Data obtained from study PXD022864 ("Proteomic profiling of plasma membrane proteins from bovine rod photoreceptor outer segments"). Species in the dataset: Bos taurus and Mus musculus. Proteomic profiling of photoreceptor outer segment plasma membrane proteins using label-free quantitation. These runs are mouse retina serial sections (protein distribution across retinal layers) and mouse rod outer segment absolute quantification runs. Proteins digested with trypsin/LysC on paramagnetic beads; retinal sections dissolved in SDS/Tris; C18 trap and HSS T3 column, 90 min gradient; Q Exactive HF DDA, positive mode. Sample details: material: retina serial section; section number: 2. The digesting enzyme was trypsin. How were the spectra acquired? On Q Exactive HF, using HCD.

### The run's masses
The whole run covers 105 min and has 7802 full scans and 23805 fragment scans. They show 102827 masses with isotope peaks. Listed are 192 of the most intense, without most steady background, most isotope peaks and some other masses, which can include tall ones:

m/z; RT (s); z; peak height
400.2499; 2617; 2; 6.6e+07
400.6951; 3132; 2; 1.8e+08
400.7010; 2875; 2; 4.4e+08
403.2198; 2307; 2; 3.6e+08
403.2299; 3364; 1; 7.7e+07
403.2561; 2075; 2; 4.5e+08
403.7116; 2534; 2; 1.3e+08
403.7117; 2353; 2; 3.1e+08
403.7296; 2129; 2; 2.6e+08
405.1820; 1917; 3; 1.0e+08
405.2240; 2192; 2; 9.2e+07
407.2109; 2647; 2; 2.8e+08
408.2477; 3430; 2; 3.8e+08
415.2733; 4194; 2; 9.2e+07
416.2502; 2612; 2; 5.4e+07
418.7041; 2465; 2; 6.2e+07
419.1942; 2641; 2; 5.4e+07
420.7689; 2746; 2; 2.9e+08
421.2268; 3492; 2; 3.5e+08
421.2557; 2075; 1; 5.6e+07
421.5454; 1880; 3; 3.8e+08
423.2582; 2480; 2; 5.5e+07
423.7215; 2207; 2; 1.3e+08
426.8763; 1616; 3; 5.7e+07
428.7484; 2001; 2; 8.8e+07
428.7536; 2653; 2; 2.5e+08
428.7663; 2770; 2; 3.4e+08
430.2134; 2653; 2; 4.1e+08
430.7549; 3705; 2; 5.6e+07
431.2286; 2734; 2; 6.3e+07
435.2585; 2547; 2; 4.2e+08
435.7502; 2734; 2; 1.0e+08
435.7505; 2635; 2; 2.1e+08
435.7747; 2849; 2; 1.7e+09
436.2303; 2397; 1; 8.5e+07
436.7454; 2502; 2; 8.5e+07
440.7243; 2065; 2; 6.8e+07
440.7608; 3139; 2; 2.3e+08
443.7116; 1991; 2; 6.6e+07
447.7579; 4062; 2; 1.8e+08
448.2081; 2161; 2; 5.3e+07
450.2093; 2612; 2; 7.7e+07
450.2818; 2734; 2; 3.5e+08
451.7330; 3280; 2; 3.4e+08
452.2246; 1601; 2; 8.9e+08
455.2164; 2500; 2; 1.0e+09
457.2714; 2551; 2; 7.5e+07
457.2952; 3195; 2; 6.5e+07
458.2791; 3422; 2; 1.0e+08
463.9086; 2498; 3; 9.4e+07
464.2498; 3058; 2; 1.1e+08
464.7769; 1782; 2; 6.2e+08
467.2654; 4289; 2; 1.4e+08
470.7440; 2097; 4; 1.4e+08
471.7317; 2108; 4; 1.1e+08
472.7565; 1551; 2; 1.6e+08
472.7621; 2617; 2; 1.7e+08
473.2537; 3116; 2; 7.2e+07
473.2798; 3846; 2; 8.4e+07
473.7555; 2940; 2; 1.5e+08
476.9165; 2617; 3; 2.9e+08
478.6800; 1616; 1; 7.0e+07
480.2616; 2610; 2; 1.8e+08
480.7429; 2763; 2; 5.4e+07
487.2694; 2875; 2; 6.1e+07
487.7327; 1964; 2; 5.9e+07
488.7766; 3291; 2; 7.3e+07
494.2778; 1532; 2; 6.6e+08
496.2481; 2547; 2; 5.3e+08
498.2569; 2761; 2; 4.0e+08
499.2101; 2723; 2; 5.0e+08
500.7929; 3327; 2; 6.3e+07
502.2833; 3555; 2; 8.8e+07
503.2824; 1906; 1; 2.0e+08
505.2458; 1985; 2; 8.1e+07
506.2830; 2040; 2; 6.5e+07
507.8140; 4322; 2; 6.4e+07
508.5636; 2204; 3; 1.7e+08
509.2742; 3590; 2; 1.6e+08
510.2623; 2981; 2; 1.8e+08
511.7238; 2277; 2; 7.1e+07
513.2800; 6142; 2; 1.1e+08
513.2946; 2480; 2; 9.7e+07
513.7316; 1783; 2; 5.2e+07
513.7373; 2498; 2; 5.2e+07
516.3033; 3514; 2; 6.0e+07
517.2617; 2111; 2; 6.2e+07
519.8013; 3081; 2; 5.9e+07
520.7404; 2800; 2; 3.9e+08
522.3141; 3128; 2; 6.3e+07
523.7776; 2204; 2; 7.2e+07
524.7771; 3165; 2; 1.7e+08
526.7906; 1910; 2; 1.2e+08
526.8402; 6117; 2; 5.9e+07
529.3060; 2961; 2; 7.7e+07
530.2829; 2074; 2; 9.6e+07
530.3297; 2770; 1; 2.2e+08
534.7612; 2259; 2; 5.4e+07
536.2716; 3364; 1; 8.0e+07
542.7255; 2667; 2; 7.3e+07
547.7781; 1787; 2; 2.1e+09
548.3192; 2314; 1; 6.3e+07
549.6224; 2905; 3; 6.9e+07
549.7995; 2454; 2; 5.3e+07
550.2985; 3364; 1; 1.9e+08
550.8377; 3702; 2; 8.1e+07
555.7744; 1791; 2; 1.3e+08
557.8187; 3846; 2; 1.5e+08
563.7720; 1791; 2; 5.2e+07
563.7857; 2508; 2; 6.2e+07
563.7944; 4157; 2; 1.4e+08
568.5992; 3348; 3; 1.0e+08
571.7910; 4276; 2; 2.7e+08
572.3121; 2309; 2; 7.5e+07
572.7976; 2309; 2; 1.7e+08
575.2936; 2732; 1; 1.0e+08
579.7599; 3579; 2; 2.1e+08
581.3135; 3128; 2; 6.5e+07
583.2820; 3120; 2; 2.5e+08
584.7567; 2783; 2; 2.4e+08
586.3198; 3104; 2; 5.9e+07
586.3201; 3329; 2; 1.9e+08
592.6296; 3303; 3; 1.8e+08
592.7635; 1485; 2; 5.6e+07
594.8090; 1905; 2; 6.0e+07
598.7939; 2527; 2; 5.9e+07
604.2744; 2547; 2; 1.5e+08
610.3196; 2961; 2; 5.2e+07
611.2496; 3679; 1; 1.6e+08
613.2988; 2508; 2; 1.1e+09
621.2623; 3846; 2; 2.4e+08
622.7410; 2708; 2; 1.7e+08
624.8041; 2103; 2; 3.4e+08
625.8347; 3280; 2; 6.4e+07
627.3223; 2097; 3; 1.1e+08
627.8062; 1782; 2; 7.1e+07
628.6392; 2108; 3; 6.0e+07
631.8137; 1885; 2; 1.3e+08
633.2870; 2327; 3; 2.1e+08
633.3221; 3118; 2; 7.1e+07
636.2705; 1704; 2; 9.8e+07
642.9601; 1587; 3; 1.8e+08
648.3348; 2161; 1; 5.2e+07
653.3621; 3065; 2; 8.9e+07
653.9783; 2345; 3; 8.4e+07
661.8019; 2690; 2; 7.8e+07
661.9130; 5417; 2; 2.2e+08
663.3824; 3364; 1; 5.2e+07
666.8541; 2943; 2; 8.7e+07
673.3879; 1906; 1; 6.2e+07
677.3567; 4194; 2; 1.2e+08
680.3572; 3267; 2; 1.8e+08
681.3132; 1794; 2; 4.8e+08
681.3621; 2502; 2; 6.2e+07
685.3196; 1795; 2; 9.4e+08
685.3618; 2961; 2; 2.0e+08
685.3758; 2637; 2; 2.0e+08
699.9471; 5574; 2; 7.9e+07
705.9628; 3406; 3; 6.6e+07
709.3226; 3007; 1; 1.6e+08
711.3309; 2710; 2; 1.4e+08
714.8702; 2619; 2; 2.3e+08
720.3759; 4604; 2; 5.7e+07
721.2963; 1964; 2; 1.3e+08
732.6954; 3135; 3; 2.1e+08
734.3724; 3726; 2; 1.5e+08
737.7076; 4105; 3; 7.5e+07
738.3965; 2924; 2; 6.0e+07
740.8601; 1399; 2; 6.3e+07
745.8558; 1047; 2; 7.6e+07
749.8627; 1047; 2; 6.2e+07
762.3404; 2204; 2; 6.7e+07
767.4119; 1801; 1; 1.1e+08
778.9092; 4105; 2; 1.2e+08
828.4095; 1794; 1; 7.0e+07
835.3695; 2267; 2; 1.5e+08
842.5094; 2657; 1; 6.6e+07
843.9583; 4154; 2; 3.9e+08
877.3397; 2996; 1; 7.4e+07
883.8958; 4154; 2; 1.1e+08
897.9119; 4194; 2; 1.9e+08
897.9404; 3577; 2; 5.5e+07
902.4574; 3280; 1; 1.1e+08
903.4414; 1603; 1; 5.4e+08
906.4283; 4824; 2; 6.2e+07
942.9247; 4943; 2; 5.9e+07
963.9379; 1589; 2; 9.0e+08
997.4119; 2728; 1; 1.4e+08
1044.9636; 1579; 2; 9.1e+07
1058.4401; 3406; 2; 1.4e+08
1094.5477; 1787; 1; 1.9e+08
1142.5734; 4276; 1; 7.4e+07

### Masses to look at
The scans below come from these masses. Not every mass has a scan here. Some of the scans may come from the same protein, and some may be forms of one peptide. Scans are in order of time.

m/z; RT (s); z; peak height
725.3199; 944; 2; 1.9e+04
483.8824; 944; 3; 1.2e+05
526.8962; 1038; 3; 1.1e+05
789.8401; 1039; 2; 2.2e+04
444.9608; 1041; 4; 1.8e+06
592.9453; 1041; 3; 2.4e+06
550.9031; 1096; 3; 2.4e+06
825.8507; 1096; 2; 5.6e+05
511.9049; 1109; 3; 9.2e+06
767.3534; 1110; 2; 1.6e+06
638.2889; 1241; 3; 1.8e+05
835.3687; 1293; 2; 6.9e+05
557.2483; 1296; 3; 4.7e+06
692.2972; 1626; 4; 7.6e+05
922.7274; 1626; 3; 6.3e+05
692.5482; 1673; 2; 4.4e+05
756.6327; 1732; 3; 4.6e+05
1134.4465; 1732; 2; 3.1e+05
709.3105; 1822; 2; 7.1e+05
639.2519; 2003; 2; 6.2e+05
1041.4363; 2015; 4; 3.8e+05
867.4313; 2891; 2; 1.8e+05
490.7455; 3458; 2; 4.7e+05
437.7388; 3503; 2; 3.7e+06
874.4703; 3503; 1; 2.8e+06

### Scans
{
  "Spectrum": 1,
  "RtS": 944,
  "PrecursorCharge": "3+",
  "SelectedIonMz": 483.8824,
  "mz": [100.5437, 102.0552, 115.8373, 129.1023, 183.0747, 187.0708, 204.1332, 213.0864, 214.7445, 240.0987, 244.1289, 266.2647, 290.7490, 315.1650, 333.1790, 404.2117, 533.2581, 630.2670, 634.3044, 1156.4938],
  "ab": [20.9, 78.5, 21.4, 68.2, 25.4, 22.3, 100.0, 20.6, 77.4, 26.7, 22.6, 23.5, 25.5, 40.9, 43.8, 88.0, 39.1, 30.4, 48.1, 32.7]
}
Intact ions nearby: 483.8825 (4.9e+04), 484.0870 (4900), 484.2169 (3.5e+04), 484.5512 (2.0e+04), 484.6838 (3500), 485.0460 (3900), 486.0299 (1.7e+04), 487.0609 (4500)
Rank 1: KDEQEGETEAEGK
Estimated probability: 0.99
Annotation:
102.0552 → imm(E)
129.1023 → y1-H2O
187.0708 → internal-EG
204.1332 → y2
244.1289 → b2
315.1650 → y3-H2O
333.1790 → y3
404.2117 → y4
533.2581 → y5
630.2670 → b5
634.3044 → y6

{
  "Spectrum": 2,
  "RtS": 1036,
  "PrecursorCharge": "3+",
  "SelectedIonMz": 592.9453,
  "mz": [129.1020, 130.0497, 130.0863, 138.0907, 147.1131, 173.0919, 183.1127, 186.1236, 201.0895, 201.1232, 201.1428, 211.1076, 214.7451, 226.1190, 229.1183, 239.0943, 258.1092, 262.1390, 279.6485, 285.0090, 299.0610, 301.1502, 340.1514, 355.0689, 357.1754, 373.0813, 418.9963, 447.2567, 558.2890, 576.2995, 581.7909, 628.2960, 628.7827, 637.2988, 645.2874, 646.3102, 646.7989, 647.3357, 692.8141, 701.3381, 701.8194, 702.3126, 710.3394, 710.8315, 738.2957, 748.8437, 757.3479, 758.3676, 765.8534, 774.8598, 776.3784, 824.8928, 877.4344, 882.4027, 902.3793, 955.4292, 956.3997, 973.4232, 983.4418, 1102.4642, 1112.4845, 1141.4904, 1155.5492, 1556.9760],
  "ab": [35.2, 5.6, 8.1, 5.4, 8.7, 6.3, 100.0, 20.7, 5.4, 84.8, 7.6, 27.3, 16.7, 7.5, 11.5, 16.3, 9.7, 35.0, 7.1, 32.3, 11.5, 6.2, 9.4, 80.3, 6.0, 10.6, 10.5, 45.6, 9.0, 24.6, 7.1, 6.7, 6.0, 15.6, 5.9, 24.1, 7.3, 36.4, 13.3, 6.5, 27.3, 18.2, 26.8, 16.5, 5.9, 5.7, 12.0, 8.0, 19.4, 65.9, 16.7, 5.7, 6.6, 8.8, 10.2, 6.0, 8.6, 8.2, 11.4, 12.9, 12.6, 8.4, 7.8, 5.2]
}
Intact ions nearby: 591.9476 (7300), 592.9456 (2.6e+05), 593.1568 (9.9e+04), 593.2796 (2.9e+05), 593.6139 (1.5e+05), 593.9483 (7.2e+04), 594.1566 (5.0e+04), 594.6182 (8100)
Rank 1: EVEQERETEAEGKDK
Estimated probability: 0.99
Annotation:
129.1020 → y1-H2O
130.0863 → y1-NH3
147.1131 → y1
186.1236 → internal-GK
201.1232 → a2
211.1076 → b2-H2O
229.1183 → b2
258.1092 → internal-EQ
262.1390 → y2
279.6485 → y5-H2O^2+
301.1502 → internal-GKD
340.1514 → b3-H2O
357.1754 → internal-VEQ
447.2567 → y4
558.2890 → y5-H2O
576.2995 → y5
581.7909 → y10^2+
637.2988 → y11-H2O^2+
646.3102 → y11^2+
647.3357 → y6
701.3381 → y12-H2O^2+
701.8194 → y12-NH3^2+
710.3394 → y12^2+
758.3676 → y7-H2O
765.8534 → y13-H2O^2+
774.8598 → y13^2+
776.3784 → y7
877.4344 → y8
882.4027 → b7-H2O
983.4418 → b8-H2O
1112.4845 → b9-H2O

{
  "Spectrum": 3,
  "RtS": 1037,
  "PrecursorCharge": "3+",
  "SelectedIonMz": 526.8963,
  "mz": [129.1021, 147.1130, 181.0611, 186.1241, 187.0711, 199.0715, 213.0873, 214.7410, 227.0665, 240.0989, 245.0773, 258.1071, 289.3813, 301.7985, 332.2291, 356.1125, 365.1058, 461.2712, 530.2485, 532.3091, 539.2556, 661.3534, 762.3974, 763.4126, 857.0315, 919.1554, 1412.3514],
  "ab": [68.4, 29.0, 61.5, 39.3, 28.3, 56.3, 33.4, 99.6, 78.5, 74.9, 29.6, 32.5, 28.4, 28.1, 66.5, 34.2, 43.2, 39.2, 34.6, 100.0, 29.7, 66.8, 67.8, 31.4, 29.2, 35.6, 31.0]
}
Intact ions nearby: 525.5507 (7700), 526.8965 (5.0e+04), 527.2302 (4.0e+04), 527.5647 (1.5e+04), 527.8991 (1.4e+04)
Rank 1: EDEQEGETEAEGKK
Estimated probability: 0.99
Annotation:
129.1021 → y1-H2O
147.1130 → y1
186.1241 → internal-GK
187.0711 → internal-EG
227.0665 → b2-H2O
240.0989 → internal-EQ-H2O
245.0773 → b2
258.1071 → internal-EQ
332.2291 → y3
356.1125 → b3-H2O
461.2712 → y4
530.2485 → y10-H2O^2+
532.3091 → y5
539.2556 → y10^2+
661.3534 → y6
762.3974 → y7

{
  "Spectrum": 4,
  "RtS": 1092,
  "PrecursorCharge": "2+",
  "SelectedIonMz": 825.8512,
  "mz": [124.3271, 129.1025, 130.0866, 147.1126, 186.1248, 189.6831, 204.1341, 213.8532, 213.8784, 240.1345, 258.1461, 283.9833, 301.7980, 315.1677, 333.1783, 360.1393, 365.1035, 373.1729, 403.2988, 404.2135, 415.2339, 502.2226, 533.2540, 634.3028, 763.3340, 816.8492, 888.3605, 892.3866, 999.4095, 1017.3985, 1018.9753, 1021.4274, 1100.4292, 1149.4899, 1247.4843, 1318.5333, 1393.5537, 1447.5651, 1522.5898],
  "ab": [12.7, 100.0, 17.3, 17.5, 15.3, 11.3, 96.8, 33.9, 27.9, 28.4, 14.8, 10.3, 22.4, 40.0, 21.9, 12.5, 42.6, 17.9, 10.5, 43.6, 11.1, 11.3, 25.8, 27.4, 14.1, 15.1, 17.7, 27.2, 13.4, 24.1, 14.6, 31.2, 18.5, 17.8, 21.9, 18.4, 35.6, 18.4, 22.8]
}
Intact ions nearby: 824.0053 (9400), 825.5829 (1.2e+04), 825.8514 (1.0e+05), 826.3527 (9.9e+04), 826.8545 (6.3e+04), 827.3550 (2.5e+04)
Rank 1: KEDEQEEETEAEGK
Estimated probability: 0.99
Annotation:
129.1025 → y1-H2O
130.0866 → y1-NH3
147.1126 → y1
186.1248 → y2-H2O
204.1341 → y2
240.1345 → b2-H2O
258.1461 → b2
315.1677 → y3-H2O
333.1783 → y3
360.1393 → internal-EET
373.1729 → b3
404.2135 → y4
502.2226 → b4
533.2540 → y5
634.3028 → y6
763.3340 → y7
816.8492 → parent-H2O^2+
888.3605 → b7
892.3866 → y8
1017.3985 → b8
1021.4274 → y9
1100.4292 → b9-H2O
1149.4899 → y10
1247.4843 → b10
1318.5333 → b11
1393.5537 → y12
1447.5651 → b12
1522.5898 → y13

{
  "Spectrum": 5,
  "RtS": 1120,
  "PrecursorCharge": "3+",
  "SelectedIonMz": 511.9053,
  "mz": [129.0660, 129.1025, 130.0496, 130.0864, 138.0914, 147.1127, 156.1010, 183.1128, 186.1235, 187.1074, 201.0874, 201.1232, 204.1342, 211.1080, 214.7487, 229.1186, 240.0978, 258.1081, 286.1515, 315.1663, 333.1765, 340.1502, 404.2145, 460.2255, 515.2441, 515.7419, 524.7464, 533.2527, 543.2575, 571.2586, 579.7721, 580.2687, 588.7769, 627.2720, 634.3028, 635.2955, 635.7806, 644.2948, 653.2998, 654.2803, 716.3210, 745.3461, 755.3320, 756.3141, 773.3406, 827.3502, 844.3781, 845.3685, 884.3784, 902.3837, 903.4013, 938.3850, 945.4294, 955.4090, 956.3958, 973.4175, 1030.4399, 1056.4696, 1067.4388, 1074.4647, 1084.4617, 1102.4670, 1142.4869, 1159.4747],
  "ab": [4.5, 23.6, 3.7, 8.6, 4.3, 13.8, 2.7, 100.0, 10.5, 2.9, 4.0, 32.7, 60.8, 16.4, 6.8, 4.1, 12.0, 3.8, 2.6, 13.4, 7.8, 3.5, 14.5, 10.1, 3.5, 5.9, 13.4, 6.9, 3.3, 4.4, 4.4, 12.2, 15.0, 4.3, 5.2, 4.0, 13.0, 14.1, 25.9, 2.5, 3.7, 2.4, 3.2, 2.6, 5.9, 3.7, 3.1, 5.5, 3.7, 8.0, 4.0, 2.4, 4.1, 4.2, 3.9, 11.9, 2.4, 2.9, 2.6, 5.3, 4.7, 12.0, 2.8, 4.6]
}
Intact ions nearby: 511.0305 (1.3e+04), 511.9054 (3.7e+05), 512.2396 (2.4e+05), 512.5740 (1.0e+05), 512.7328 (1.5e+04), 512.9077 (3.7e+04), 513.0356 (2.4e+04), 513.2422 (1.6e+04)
Compared with scan 2, this peptide measures about 243.12 Da lighter. Shared peaks include scan 2's b2 and y1. Shifted by that mass: that scan's y4 to 204.1342 (y2 here), y5 to 333.1765 (y3 here), y6 to 404.2145 (y4 here), y7 to 533.2527 (y5 here), y8 to 634.3028 (y6 here).
Rank 1: EVEQERETEAEGK
Estimated probability: 0.99
Annotation:
129.1025 → y1-H2O
130.0864 → y1-NH3
147.1127 → y1
186.1235 → y2-H2O
187.1074 → y2-NH3
201.0874 → internal-EA
201.1232 → a2
204.1342 → y2
211.1080 → b2-H2O
229.1186 → b2
240.0978 → internal-EQ-H2O
258.1081 → internal-EQ
286.1515 → internal-ER
315.1663 → y3-H2O
333.1765 → y3
340.1502 → b3-H2O
404.2145 → y4
460.2255 → y8^2+
515.2441 → y5-H2O
515.7419 → y9-H2O^2+
524.7464 → y9^2+
533.2527 → y5
579.7721 → y10-H2O^2+
580.2687 → y10-NH3^2+
588.7769 → y10^2+
634.3028 → y6
644.2948 → y11-H2O^2+
653.2998 → y11^2+

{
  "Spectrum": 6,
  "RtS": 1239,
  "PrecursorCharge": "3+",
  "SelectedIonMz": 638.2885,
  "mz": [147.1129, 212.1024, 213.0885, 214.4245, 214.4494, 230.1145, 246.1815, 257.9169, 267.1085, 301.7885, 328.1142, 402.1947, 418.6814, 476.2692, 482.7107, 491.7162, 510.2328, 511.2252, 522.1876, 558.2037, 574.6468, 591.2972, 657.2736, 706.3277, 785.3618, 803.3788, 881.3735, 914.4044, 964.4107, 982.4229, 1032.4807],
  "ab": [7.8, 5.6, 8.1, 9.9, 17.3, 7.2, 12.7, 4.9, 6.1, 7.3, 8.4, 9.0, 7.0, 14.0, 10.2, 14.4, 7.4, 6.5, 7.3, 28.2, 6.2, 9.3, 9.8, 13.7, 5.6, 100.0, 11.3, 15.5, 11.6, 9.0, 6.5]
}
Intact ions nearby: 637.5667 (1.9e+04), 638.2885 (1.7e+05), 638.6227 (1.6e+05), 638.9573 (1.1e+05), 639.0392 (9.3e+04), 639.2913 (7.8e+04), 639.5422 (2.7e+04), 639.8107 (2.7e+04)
Rank 1: DKHEGQGETQPDDTEVK
Estimated probability: 0.99
Annotation:
147.1129 → y1
212.1024 → internal-TQ-H2O
213.0885 → internal-PD
230.1145 → internal-TQ
246.1815 → y2
267.1085 → internal-HE
328.1142 → internal-PDD
402.1947 → y7^2+
476.2692 → y4
482.7107 → b9-H2O^2+
491.7162 → b9^2+
510.2328 → b4
558.2037 → internal-PDDTE
591.2972 → y5
657.2736 → internal-PDDTEV
706.3277 → y6
785.3618 → y7-H2O
803.3788 → y7
881.3735 → b8
914.4044 → y8-NH3
964.4107 → b9-H2O
982.4229 → b9
1032.4807 → y9

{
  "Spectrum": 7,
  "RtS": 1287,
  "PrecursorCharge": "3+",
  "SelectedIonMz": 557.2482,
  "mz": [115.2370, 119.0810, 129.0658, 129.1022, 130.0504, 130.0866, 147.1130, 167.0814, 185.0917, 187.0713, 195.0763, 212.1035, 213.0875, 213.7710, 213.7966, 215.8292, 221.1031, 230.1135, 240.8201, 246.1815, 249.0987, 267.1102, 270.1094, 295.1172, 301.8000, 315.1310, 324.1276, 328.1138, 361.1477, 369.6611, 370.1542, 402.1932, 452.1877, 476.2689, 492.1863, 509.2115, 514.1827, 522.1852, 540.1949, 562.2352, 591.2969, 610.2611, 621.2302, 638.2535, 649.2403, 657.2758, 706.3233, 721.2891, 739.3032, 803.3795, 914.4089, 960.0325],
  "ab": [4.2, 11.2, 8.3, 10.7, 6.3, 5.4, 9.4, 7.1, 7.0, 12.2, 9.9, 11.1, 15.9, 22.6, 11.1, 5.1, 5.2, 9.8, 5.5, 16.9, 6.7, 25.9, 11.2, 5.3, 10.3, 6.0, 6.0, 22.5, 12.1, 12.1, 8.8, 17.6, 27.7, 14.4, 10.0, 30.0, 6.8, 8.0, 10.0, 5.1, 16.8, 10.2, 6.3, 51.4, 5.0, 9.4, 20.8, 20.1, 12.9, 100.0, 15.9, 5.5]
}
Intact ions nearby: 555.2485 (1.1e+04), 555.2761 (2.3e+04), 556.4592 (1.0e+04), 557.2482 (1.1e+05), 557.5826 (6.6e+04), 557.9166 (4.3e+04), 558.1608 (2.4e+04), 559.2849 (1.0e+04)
Against scan 6, the neutral mass is about 243.12 Da lighter. Recurring here: scan 6's y1, y2, y4, y5, y6, y7 and y7^2+. Shifted by that mass, divided by the ion's charge: scan 6's b4 to 267.1102 (b2 here), b8 to 638.2535 (b6 here), b9 to 739.3032 (b7 here), b9^2+ to 370.1542 (b7^2+ here).
Rank 1: HEGQGETQPDDTEVK
Estimated probability: 0.99
Annotation:
129.1022 → y1-H2O
130.0866 → y1-NH3
147.1130 → y1
185.0917 → internal-PD-CO
187.0713 → internal-EG
212.1035 → internal-TQ-H2O
213.0875 → internal-PD
230.1135 → internal-TQ
246.1815 → y2
249.0987 → b2-H2O
267.1102 → b2
315.1310 → internal-EGQ
324.1276 → b3
328.1138 → internal-PDD
361.1477 → b7-H2O^2+
370.1542 → b7^2+
402.1932 → y7^2+
452.1877 → b4
476.2689 → y4
492.1863 → b5-NH3
509.2115 → b5
591.2969 → y5
610.2611 → a6
621.2302 → b6-NH3
638.2535 → b6
657.2758 → internal-PDDTEV
706.3233 → y6
721.2891 → b7-H2O
739.3032 → b7
803.3795 → y7
914.4089 → y8-NH3

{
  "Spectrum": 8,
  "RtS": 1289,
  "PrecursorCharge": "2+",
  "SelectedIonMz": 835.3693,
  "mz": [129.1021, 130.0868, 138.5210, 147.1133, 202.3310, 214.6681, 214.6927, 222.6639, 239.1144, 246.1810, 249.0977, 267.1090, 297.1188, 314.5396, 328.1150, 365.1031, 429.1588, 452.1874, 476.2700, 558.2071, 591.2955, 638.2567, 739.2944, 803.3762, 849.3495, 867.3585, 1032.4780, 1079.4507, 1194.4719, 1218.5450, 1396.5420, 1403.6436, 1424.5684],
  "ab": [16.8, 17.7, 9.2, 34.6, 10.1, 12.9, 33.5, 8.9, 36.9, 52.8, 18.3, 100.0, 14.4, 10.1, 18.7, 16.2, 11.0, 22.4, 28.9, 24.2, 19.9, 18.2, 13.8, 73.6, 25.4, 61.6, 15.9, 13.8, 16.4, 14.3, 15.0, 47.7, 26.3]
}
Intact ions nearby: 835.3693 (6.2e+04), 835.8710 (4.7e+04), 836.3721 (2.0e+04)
Same neutral mass as scan 7, in a different charge state and at about the same time. Recurring here: scan 7's b4, b6, b7, y1, y2, y4, y5 and y7.
Rank 1: HEGQGETQPDDTEVK
Estimated probability: 0.99
Annotation:
129.1021 → y1-H2O
130.0868 → y1-NH3
147.1133 → y1
239.1144 → a2
246.1810 → y2
249.0977 → b2-H2O
267.1090 → b2
328.1150 → internal-PDD
429.1588 → internal-PDDT
452.1874 → b4
476.2700 → y4
558.2071 → internal-PDDTE
591.2955 → y5
638.2567 → b6
739.2944 → b7
803.3762 → y7
849.3495 → b8-H2O
867.3585 → b8
1032.4780 → y9
1079.4507 → b10
1194.4719 → b11
1218.5450 → y11
1403.6436 → y13
1424.5684 → b13

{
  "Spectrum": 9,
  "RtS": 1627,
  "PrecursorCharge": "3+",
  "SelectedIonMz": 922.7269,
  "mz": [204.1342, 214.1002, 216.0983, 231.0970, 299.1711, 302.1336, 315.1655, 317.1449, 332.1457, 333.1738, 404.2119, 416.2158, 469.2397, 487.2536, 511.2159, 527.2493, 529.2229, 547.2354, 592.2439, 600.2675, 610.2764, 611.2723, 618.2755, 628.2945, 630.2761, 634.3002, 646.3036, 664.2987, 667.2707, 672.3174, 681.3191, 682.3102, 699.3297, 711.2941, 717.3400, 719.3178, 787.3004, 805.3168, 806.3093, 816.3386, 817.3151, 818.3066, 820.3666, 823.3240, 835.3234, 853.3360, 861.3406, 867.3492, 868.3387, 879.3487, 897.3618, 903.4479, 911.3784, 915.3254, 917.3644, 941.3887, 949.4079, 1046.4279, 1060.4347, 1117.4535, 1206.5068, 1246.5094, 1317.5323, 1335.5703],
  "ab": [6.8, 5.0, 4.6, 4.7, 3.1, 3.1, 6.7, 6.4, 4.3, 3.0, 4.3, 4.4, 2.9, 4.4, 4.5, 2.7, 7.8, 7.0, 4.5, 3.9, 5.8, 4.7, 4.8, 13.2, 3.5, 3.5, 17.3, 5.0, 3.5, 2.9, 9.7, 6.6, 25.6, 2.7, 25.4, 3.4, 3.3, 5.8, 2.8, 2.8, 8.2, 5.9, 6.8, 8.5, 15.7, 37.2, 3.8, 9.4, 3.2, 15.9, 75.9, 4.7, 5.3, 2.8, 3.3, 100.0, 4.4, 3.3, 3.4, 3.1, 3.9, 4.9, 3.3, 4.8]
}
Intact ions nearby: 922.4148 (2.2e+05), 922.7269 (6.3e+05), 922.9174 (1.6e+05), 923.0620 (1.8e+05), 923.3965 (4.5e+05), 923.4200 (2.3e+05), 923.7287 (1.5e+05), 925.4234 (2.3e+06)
Relative to scan 1, this peptide measures about 1316.53 Da heavier. Shared peaks include scan 1's b5, y2, y3, y4 and y6.
Rank 1: KDEQEGETEAEGKEEQEGETEAEGK
Estimated probability: 0.90
Annotation:
204.1342 → y2
315.1655 → y3-H2O
333.1738 → y3
404.2119 → y4
630.2761 → b5
634.3002 → y6
816.3386 → b7
820.3666 → y8
949.4079 → y9
1046.4279 → b9
1060.4347 → y10-NH3
1117.4535 → b10
1206.5068 → y11
1246.5094 → b11
1317.5323 → y12-H2O
1335.5703 → y12

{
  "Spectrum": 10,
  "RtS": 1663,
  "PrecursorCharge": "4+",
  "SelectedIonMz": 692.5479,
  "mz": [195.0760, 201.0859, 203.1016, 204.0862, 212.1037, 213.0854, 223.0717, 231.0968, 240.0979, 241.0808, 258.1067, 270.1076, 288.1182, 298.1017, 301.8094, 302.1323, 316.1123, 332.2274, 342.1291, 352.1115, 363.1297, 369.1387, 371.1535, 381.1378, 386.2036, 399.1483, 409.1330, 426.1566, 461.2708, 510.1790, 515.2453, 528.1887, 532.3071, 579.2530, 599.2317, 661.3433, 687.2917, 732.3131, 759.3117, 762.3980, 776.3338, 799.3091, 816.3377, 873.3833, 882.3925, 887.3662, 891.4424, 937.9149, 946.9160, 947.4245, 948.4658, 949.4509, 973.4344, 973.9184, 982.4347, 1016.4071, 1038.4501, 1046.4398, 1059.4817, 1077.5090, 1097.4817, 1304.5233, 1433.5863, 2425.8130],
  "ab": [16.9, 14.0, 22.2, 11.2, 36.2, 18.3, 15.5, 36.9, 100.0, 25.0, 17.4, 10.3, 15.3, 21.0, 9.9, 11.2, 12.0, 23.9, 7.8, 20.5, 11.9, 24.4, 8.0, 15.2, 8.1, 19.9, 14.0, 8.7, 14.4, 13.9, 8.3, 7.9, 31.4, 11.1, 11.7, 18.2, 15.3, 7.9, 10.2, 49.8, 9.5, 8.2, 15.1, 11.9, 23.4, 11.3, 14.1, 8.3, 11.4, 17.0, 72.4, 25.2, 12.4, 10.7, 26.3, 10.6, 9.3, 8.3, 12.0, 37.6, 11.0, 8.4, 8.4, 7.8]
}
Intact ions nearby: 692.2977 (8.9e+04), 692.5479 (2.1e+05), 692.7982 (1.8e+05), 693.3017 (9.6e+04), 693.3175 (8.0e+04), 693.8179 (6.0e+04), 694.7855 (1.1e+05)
Rank 1: EQEGETEAEGKEDEQEGETEAEGKK isolated at M+1
Estimated probability: 0.99
Annotation:
201.0859 → internal-EA
203.1016 → internal-ET-CO
213.0854 → internal-ET-H2O
231.0968 → internal-ET
240.0979 → b2-H2O
241.0808 → b2-NH3
258.1067 → b2
270.1076 → internal-GET-H2O
288.1182 → internal-GET
298.1017 → internal-EGE-H2O
302.1323 → internal-TEA
316.1123 → internal-EGE
332.2274 → y3
369.1387 → b3-H2O
386.2036 → internal-AEGK
426.1566 → b4-H2O
461.2708 → y4
532.3071 → y5
661.3433 → y6
762.3980 → y7
873.3833 → y16-H2O^2+
882.3925 → y16^2+
891.4424 → y8
937.9149 → y17-H2O^2+
946.9160 → y17^2+
947.4245 → y17^2+ iso1
948.4658 → y9
973.4344 → y18-H2O^2+
973.9184 → y18-NH3^2+
982.4347 → y18^2+
1038.4501 → y19-NH3^2+
1059.4817 → y10-H2O
1077.5090 → y10
1097.4817 → y20^2+

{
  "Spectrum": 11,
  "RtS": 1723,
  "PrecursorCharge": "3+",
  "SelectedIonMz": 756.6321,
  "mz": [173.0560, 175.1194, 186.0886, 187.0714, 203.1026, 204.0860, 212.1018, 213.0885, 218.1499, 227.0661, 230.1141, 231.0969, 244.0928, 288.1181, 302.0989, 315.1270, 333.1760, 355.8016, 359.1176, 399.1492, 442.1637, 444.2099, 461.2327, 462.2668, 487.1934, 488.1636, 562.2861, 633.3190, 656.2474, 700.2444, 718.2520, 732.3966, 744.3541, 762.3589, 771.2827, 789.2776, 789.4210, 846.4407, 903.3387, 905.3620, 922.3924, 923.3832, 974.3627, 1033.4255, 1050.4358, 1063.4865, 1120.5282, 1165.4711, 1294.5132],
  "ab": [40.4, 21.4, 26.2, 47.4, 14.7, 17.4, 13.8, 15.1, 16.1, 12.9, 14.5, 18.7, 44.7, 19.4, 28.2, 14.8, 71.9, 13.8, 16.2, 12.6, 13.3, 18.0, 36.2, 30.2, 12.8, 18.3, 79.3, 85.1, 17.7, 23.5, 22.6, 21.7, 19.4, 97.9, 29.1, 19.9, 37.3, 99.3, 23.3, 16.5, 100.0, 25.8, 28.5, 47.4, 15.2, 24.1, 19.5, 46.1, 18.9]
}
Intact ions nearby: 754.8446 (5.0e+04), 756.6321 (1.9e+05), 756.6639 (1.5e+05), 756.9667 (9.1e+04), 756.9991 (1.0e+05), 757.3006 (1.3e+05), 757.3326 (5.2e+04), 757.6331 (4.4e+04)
Rank 1: DGEGETEANAEDQC[+57.0215]EATQGEK
Estimated probability: 0.99
Annotation:
173.0560 → b2
186.0886 → internal-AN
187.0714 → internal-GE
203.1026 → internal-ET-CO
212.1018 → internal-TQ-H2O
213.0885 → internal-ET-H2O
230.1141 → internal-TQ
231.0969 → internal-ET
244.0928 → internal-DQ
288.1181 → internal-GET
302.0989 → b3
315.1270 → internal-EAN
333.1760 → y3
359.1176 → b4
444.2099 → y4-NH3
461.2327 → y4
488.1636 → b5
562.2861 → y5
633.3190 → y6
700.2444 → b7-H2O
718.2520 → b7
744.3541 → y7-H2O
762.3589 → y7
771.2827 → b8-H2O
789.2776 → b8
903.3387 → b9
905.3620 → y8-NH3
922.3924 → y8
974.3627 → b10
1033.4255 → y9-NH3
1050.4358 → y9
1165.4711 → y10
1294.5132 → y11

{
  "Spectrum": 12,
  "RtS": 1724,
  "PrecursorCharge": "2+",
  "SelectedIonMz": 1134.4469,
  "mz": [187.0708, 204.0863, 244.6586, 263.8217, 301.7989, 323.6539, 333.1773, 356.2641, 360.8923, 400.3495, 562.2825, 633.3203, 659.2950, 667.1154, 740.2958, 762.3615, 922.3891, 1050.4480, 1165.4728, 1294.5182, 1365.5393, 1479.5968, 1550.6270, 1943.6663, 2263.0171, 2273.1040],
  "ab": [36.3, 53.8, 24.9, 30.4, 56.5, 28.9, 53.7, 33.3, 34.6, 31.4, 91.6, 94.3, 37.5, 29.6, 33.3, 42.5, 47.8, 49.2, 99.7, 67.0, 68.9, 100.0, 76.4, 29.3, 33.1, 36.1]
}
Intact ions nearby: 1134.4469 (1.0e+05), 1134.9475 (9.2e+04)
Same neutral mass as scan 11, at another charge and at about the same time. Shared peaks include scan 11's y3, y5, y6, y7, y8, y9, y10 and y11.
Rank 1: DGEGETEANAEDQC[+57.0215]EATQGEK
Estimated probability: 0.99
Annotation:
187.0708 → internal-GE
333.1773 → y3
562.2825 → y5
633.3203 → y6
740.2958 → y13^2+
762.3615 → y7
922.3891 → y8
1050.4480 → y9
1165.4728 → y10
1294.5182 → y11
1365.5393 → y12
1479.5968 → y13
1550.6270 → y14

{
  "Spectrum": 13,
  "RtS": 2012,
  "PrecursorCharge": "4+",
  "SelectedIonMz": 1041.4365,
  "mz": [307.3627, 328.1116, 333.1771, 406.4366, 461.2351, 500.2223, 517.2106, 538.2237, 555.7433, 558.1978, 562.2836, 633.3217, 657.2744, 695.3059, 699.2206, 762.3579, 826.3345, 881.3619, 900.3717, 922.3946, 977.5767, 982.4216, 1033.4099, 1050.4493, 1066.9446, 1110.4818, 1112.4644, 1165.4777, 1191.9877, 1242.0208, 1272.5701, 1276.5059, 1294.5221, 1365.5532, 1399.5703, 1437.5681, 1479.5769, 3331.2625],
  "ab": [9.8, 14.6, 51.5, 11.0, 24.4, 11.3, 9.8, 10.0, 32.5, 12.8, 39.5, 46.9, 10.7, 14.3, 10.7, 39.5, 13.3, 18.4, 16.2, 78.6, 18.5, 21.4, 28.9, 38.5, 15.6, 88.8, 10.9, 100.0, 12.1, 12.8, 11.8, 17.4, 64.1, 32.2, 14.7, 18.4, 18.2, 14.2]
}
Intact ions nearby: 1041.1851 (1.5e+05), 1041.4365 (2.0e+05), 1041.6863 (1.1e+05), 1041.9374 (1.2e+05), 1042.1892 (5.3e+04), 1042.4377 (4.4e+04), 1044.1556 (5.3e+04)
Rank 1: DKHEGQGETQPDDTEVKDGEGETEANAEDQC[+57.0215]EATQGEK isolated at M+1
Estimated probability: 0.90
Annotation:
328.1116 → internal-PDD
333.1771 → y3
461.2351 → y4
517.2106 → y9-NH3^2+
555.7433 → b10^2+
562.2836 → y5
633.3217 → y6
657.2744 → internal-PDDTEV
695.3059 → b6
762.3579 → y7
881.3619 → b8
922.3946 → y8
982.4216 → b9
1033.4099 → y9-NH3
1050.4493 → y9
1110.4818 → b10
1165.4777 → y10
1242.0208 → b23^2+
1276.5059 → y11-H2O
1294.5221 → y11
1365.5532 → y12
1437.5681 → b13

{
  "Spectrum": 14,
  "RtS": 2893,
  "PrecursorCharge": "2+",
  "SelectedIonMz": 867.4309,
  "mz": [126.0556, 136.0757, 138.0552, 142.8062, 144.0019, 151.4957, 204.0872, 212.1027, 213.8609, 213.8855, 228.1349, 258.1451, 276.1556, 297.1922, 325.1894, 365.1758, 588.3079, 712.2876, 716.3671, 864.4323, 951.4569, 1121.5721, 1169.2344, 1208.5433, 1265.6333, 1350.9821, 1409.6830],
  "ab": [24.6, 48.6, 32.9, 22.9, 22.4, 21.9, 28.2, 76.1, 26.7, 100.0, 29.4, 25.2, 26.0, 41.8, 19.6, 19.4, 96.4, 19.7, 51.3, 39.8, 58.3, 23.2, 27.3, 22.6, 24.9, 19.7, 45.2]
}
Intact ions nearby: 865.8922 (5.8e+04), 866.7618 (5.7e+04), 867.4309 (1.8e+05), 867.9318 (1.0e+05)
Rank 1: PGGLGSGSGISSGTETLEK
Estimated probability: 0.90
Annotation:
212.1027 → b3
228.1349 → internal-GGL
258.1451 → y2-H2O
276.1556 → y2
297.1922 → a4
325.1894 → b4
864.4323 → y8
951.4569 → y9
1121.5721 → y11
1265.6333 → y13
1409.6830 → y15

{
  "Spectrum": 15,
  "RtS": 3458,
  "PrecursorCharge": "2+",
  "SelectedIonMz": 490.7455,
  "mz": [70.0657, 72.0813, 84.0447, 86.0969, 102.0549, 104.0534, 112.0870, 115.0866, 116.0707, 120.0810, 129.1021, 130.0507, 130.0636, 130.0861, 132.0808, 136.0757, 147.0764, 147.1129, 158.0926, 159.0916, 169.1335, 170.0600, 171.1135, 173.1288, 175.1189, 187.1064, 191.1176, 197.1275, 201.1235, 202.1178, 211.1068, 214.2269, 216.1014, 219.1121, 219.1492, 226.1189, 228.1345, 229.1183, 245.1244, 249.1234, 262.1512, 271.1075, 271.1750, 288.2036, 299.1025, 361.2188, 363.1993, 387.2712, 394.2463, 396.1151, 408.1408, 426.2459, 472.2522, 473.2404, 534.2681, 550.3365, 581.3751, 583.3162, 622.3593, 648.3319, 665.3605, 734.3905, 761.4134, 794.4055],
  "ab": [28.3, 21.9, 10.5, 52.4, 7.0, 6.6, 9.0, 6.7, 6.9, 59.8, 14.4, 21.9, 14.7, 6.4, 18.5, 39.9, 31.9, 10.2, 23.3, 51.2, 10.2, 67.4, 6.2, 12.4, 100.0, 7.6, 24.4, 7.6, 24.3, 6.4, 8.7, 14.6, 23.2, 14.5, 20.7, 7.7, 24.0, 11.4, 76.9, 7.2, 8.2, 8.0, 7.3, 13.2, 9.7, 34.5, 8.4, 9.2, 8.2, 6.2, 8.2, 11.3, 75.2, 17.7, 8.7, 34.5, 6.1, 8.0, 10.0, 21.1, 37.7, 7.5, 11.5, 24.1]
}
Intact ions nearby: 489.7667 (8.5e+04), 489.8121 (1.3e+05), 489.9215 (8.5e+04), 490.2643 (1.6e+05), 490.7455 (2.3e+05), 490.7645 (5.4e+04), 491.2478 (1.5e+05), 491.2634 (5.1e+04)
Rank 1: WEDYVLR
Estimated probability: 0.99
Annotation:
72.0813 → imm(V)
84.0447 → imm(E-H2O)
86.0969 → imm(L/I)
102.0549 → imm(E)
112.0870 → imm(R-NH3)
136.0757 → imm(Y)
158.0926 → y1-NH3
159.0916 → imm(W)
175.1189 → y1
271.1750 → y2-NH3
288.2036 → y2
387.2712 → y3
408.1408 → internal-EDY
550.3365 → y4
648.3319 → y5-NH3
665.3605 → y5
794.4055 → y6

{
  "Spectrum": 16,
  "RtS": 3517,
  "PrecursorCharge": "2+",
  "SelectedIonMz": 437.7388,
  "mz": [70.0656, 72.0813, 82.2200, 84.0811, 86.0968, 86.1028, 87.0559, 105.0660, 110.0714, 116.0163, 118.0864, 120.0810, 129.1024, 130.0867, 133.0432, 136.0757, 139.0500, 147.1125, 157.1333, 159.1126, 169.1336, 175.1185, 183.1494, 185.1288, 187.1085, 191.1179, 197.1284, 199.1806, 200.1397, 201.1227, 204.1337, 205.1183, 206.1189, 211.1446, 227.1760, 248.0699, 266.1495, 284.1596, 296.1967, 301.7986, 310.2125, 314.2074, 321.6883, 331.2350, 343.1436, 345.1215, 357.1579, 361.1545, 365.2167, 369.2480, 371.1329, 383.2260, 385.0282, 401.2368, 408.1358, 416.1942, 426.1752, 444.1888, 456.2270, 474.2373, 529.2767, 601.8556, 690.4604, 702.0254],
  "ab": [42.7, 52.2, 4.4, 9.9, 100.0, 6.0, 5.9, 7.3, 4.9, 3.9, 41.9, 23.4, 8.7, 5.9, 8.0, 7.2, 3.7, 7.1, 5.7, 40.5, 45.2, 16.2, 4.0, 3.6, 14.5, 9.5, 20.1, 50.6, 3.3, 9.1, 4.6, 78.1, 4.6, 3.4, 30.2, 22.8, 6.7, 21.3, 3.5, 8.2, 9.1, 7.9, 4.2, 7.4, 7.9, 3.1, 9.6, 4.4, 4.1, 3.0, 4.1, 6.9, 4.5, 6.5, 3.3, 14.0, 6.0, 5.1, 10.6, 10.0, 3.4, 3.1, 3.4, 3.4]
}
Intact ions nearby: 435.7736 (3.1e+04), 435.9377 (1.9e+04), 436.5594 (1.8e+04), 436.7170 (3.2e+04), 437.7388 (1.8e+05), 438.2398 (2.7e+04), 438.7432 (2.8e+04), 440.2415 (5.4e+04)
Rank 1: IISC[+57.0215]PVSV
Estimated probability: 0.95
Annotation:
70.0656 → imm(P)
72.0813 → imm(V)
86.0968 → imm(L/I)
118.0864 → y1
133.0432 → imm(C(cam))
169.1336 → internal-PV-CO
187.1085 → y2-H2O
197.1284 → internal-PV
199.1806 → a2
201.1227 → internal-IS
205.1183 → y2
227.1760 → b2
248.0699 → internal-SC[+57.0215]
266.1495 → internal-PVS-H2O
284.1596 → internal-PVS
296.1967 → b3-H2O
314.2074 → b3
343.1436 → internal-ISC[+57.0215]-H2O
345.1215 → internal-SC[+57.0215]P
357.1579 → internal-C[+57.0215]PV
361.1545 → internal-ISC[+57.0215]
383.2260 → y4-H2O
401.2368 → y4
444.1888 → internal-SC[+57.0215]PV
456.2270 → b4-H2O
474.2373 → b4

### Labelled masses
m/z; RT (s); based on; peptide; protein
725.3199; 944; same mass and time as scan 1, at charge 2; KDEQEGETEAEGK; Slc24a1
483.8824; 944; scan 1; KDEQEGETEAEGK; Slc24a1
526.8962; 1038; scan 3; EDEQEGETEAEGKK; Slc24a1
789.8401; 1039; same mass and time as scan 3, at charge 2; EDEQEGETEAEGKK; Slc24a1
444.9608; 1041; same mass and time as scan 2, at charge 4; EVEQERETEAEGKDK; Slc24a1
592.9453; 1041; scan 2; EVEQERETEAEGKDK; Slc24a1
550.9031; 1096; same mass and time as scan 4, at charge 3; KEDEQEEETEAEGK; Slc24a1
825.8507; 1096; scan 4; KEDEQEEETEAEGK; Slc24a1
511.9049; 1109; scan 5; EVEQERETEAEGK; Slc24a1
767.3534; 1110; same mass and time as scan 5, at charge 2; EVEQERETEAEGK; Slc24a1
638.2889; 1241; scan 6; DKHEGQGETQPDDTEVK; Slc24a1
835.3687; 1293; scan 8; HEGQGETQPDDTEVK; Slc24a1
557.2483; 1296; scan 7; HEGQGETQPDDTEVK; Slc24a1
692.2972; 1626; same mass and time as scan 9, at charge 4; KDEQEGETEAEGKEEQEGETEAEGK; Slc24a1
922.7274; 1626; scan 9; KDEQEGETEAEGKEEQEGETEAEGK; Slc24a1
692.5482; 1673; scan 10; EQEGETEAEGKEDEQEGETEAEGKK isolated at M+1; Slc24a1
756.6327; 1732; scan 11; DGEGETEANAEDQC[+57.0215]EATQGEK; Slc24a1
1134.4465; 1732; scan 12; DGEGETEANAEDQC[+57.0215]EATQGEK; Slc24a1
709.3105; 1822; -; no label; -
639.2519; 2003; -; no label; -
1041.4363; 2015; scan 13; DKHEGQGETQPDDTEVKDGEGETEANAEDQC[+57.0215]EATQGEK isolated at M+1; Slc24a1
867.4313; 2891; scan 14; PGGLGSGSGISSGTETLEK; Otud7b
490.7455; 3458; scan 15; WEDYVLR; Marchf5
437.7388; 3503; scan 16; IISC[+57.0215]PVSV; Slc24a1
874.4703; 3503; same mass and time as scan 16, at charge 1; IISC[+57.0215]PVSV; Slc24a1

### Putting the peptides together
- Scans 1, 2, 3, 4, 5, 6, 7, 8, 9, 10, 11, 12, 13 and 16: 12 peptides of Sodium/potassium/calcium exchanger 1 (Slc24a1, Q91WD8). These scans cover residues 749-811, 837-887 and 1123-1130 of its 1130 residues.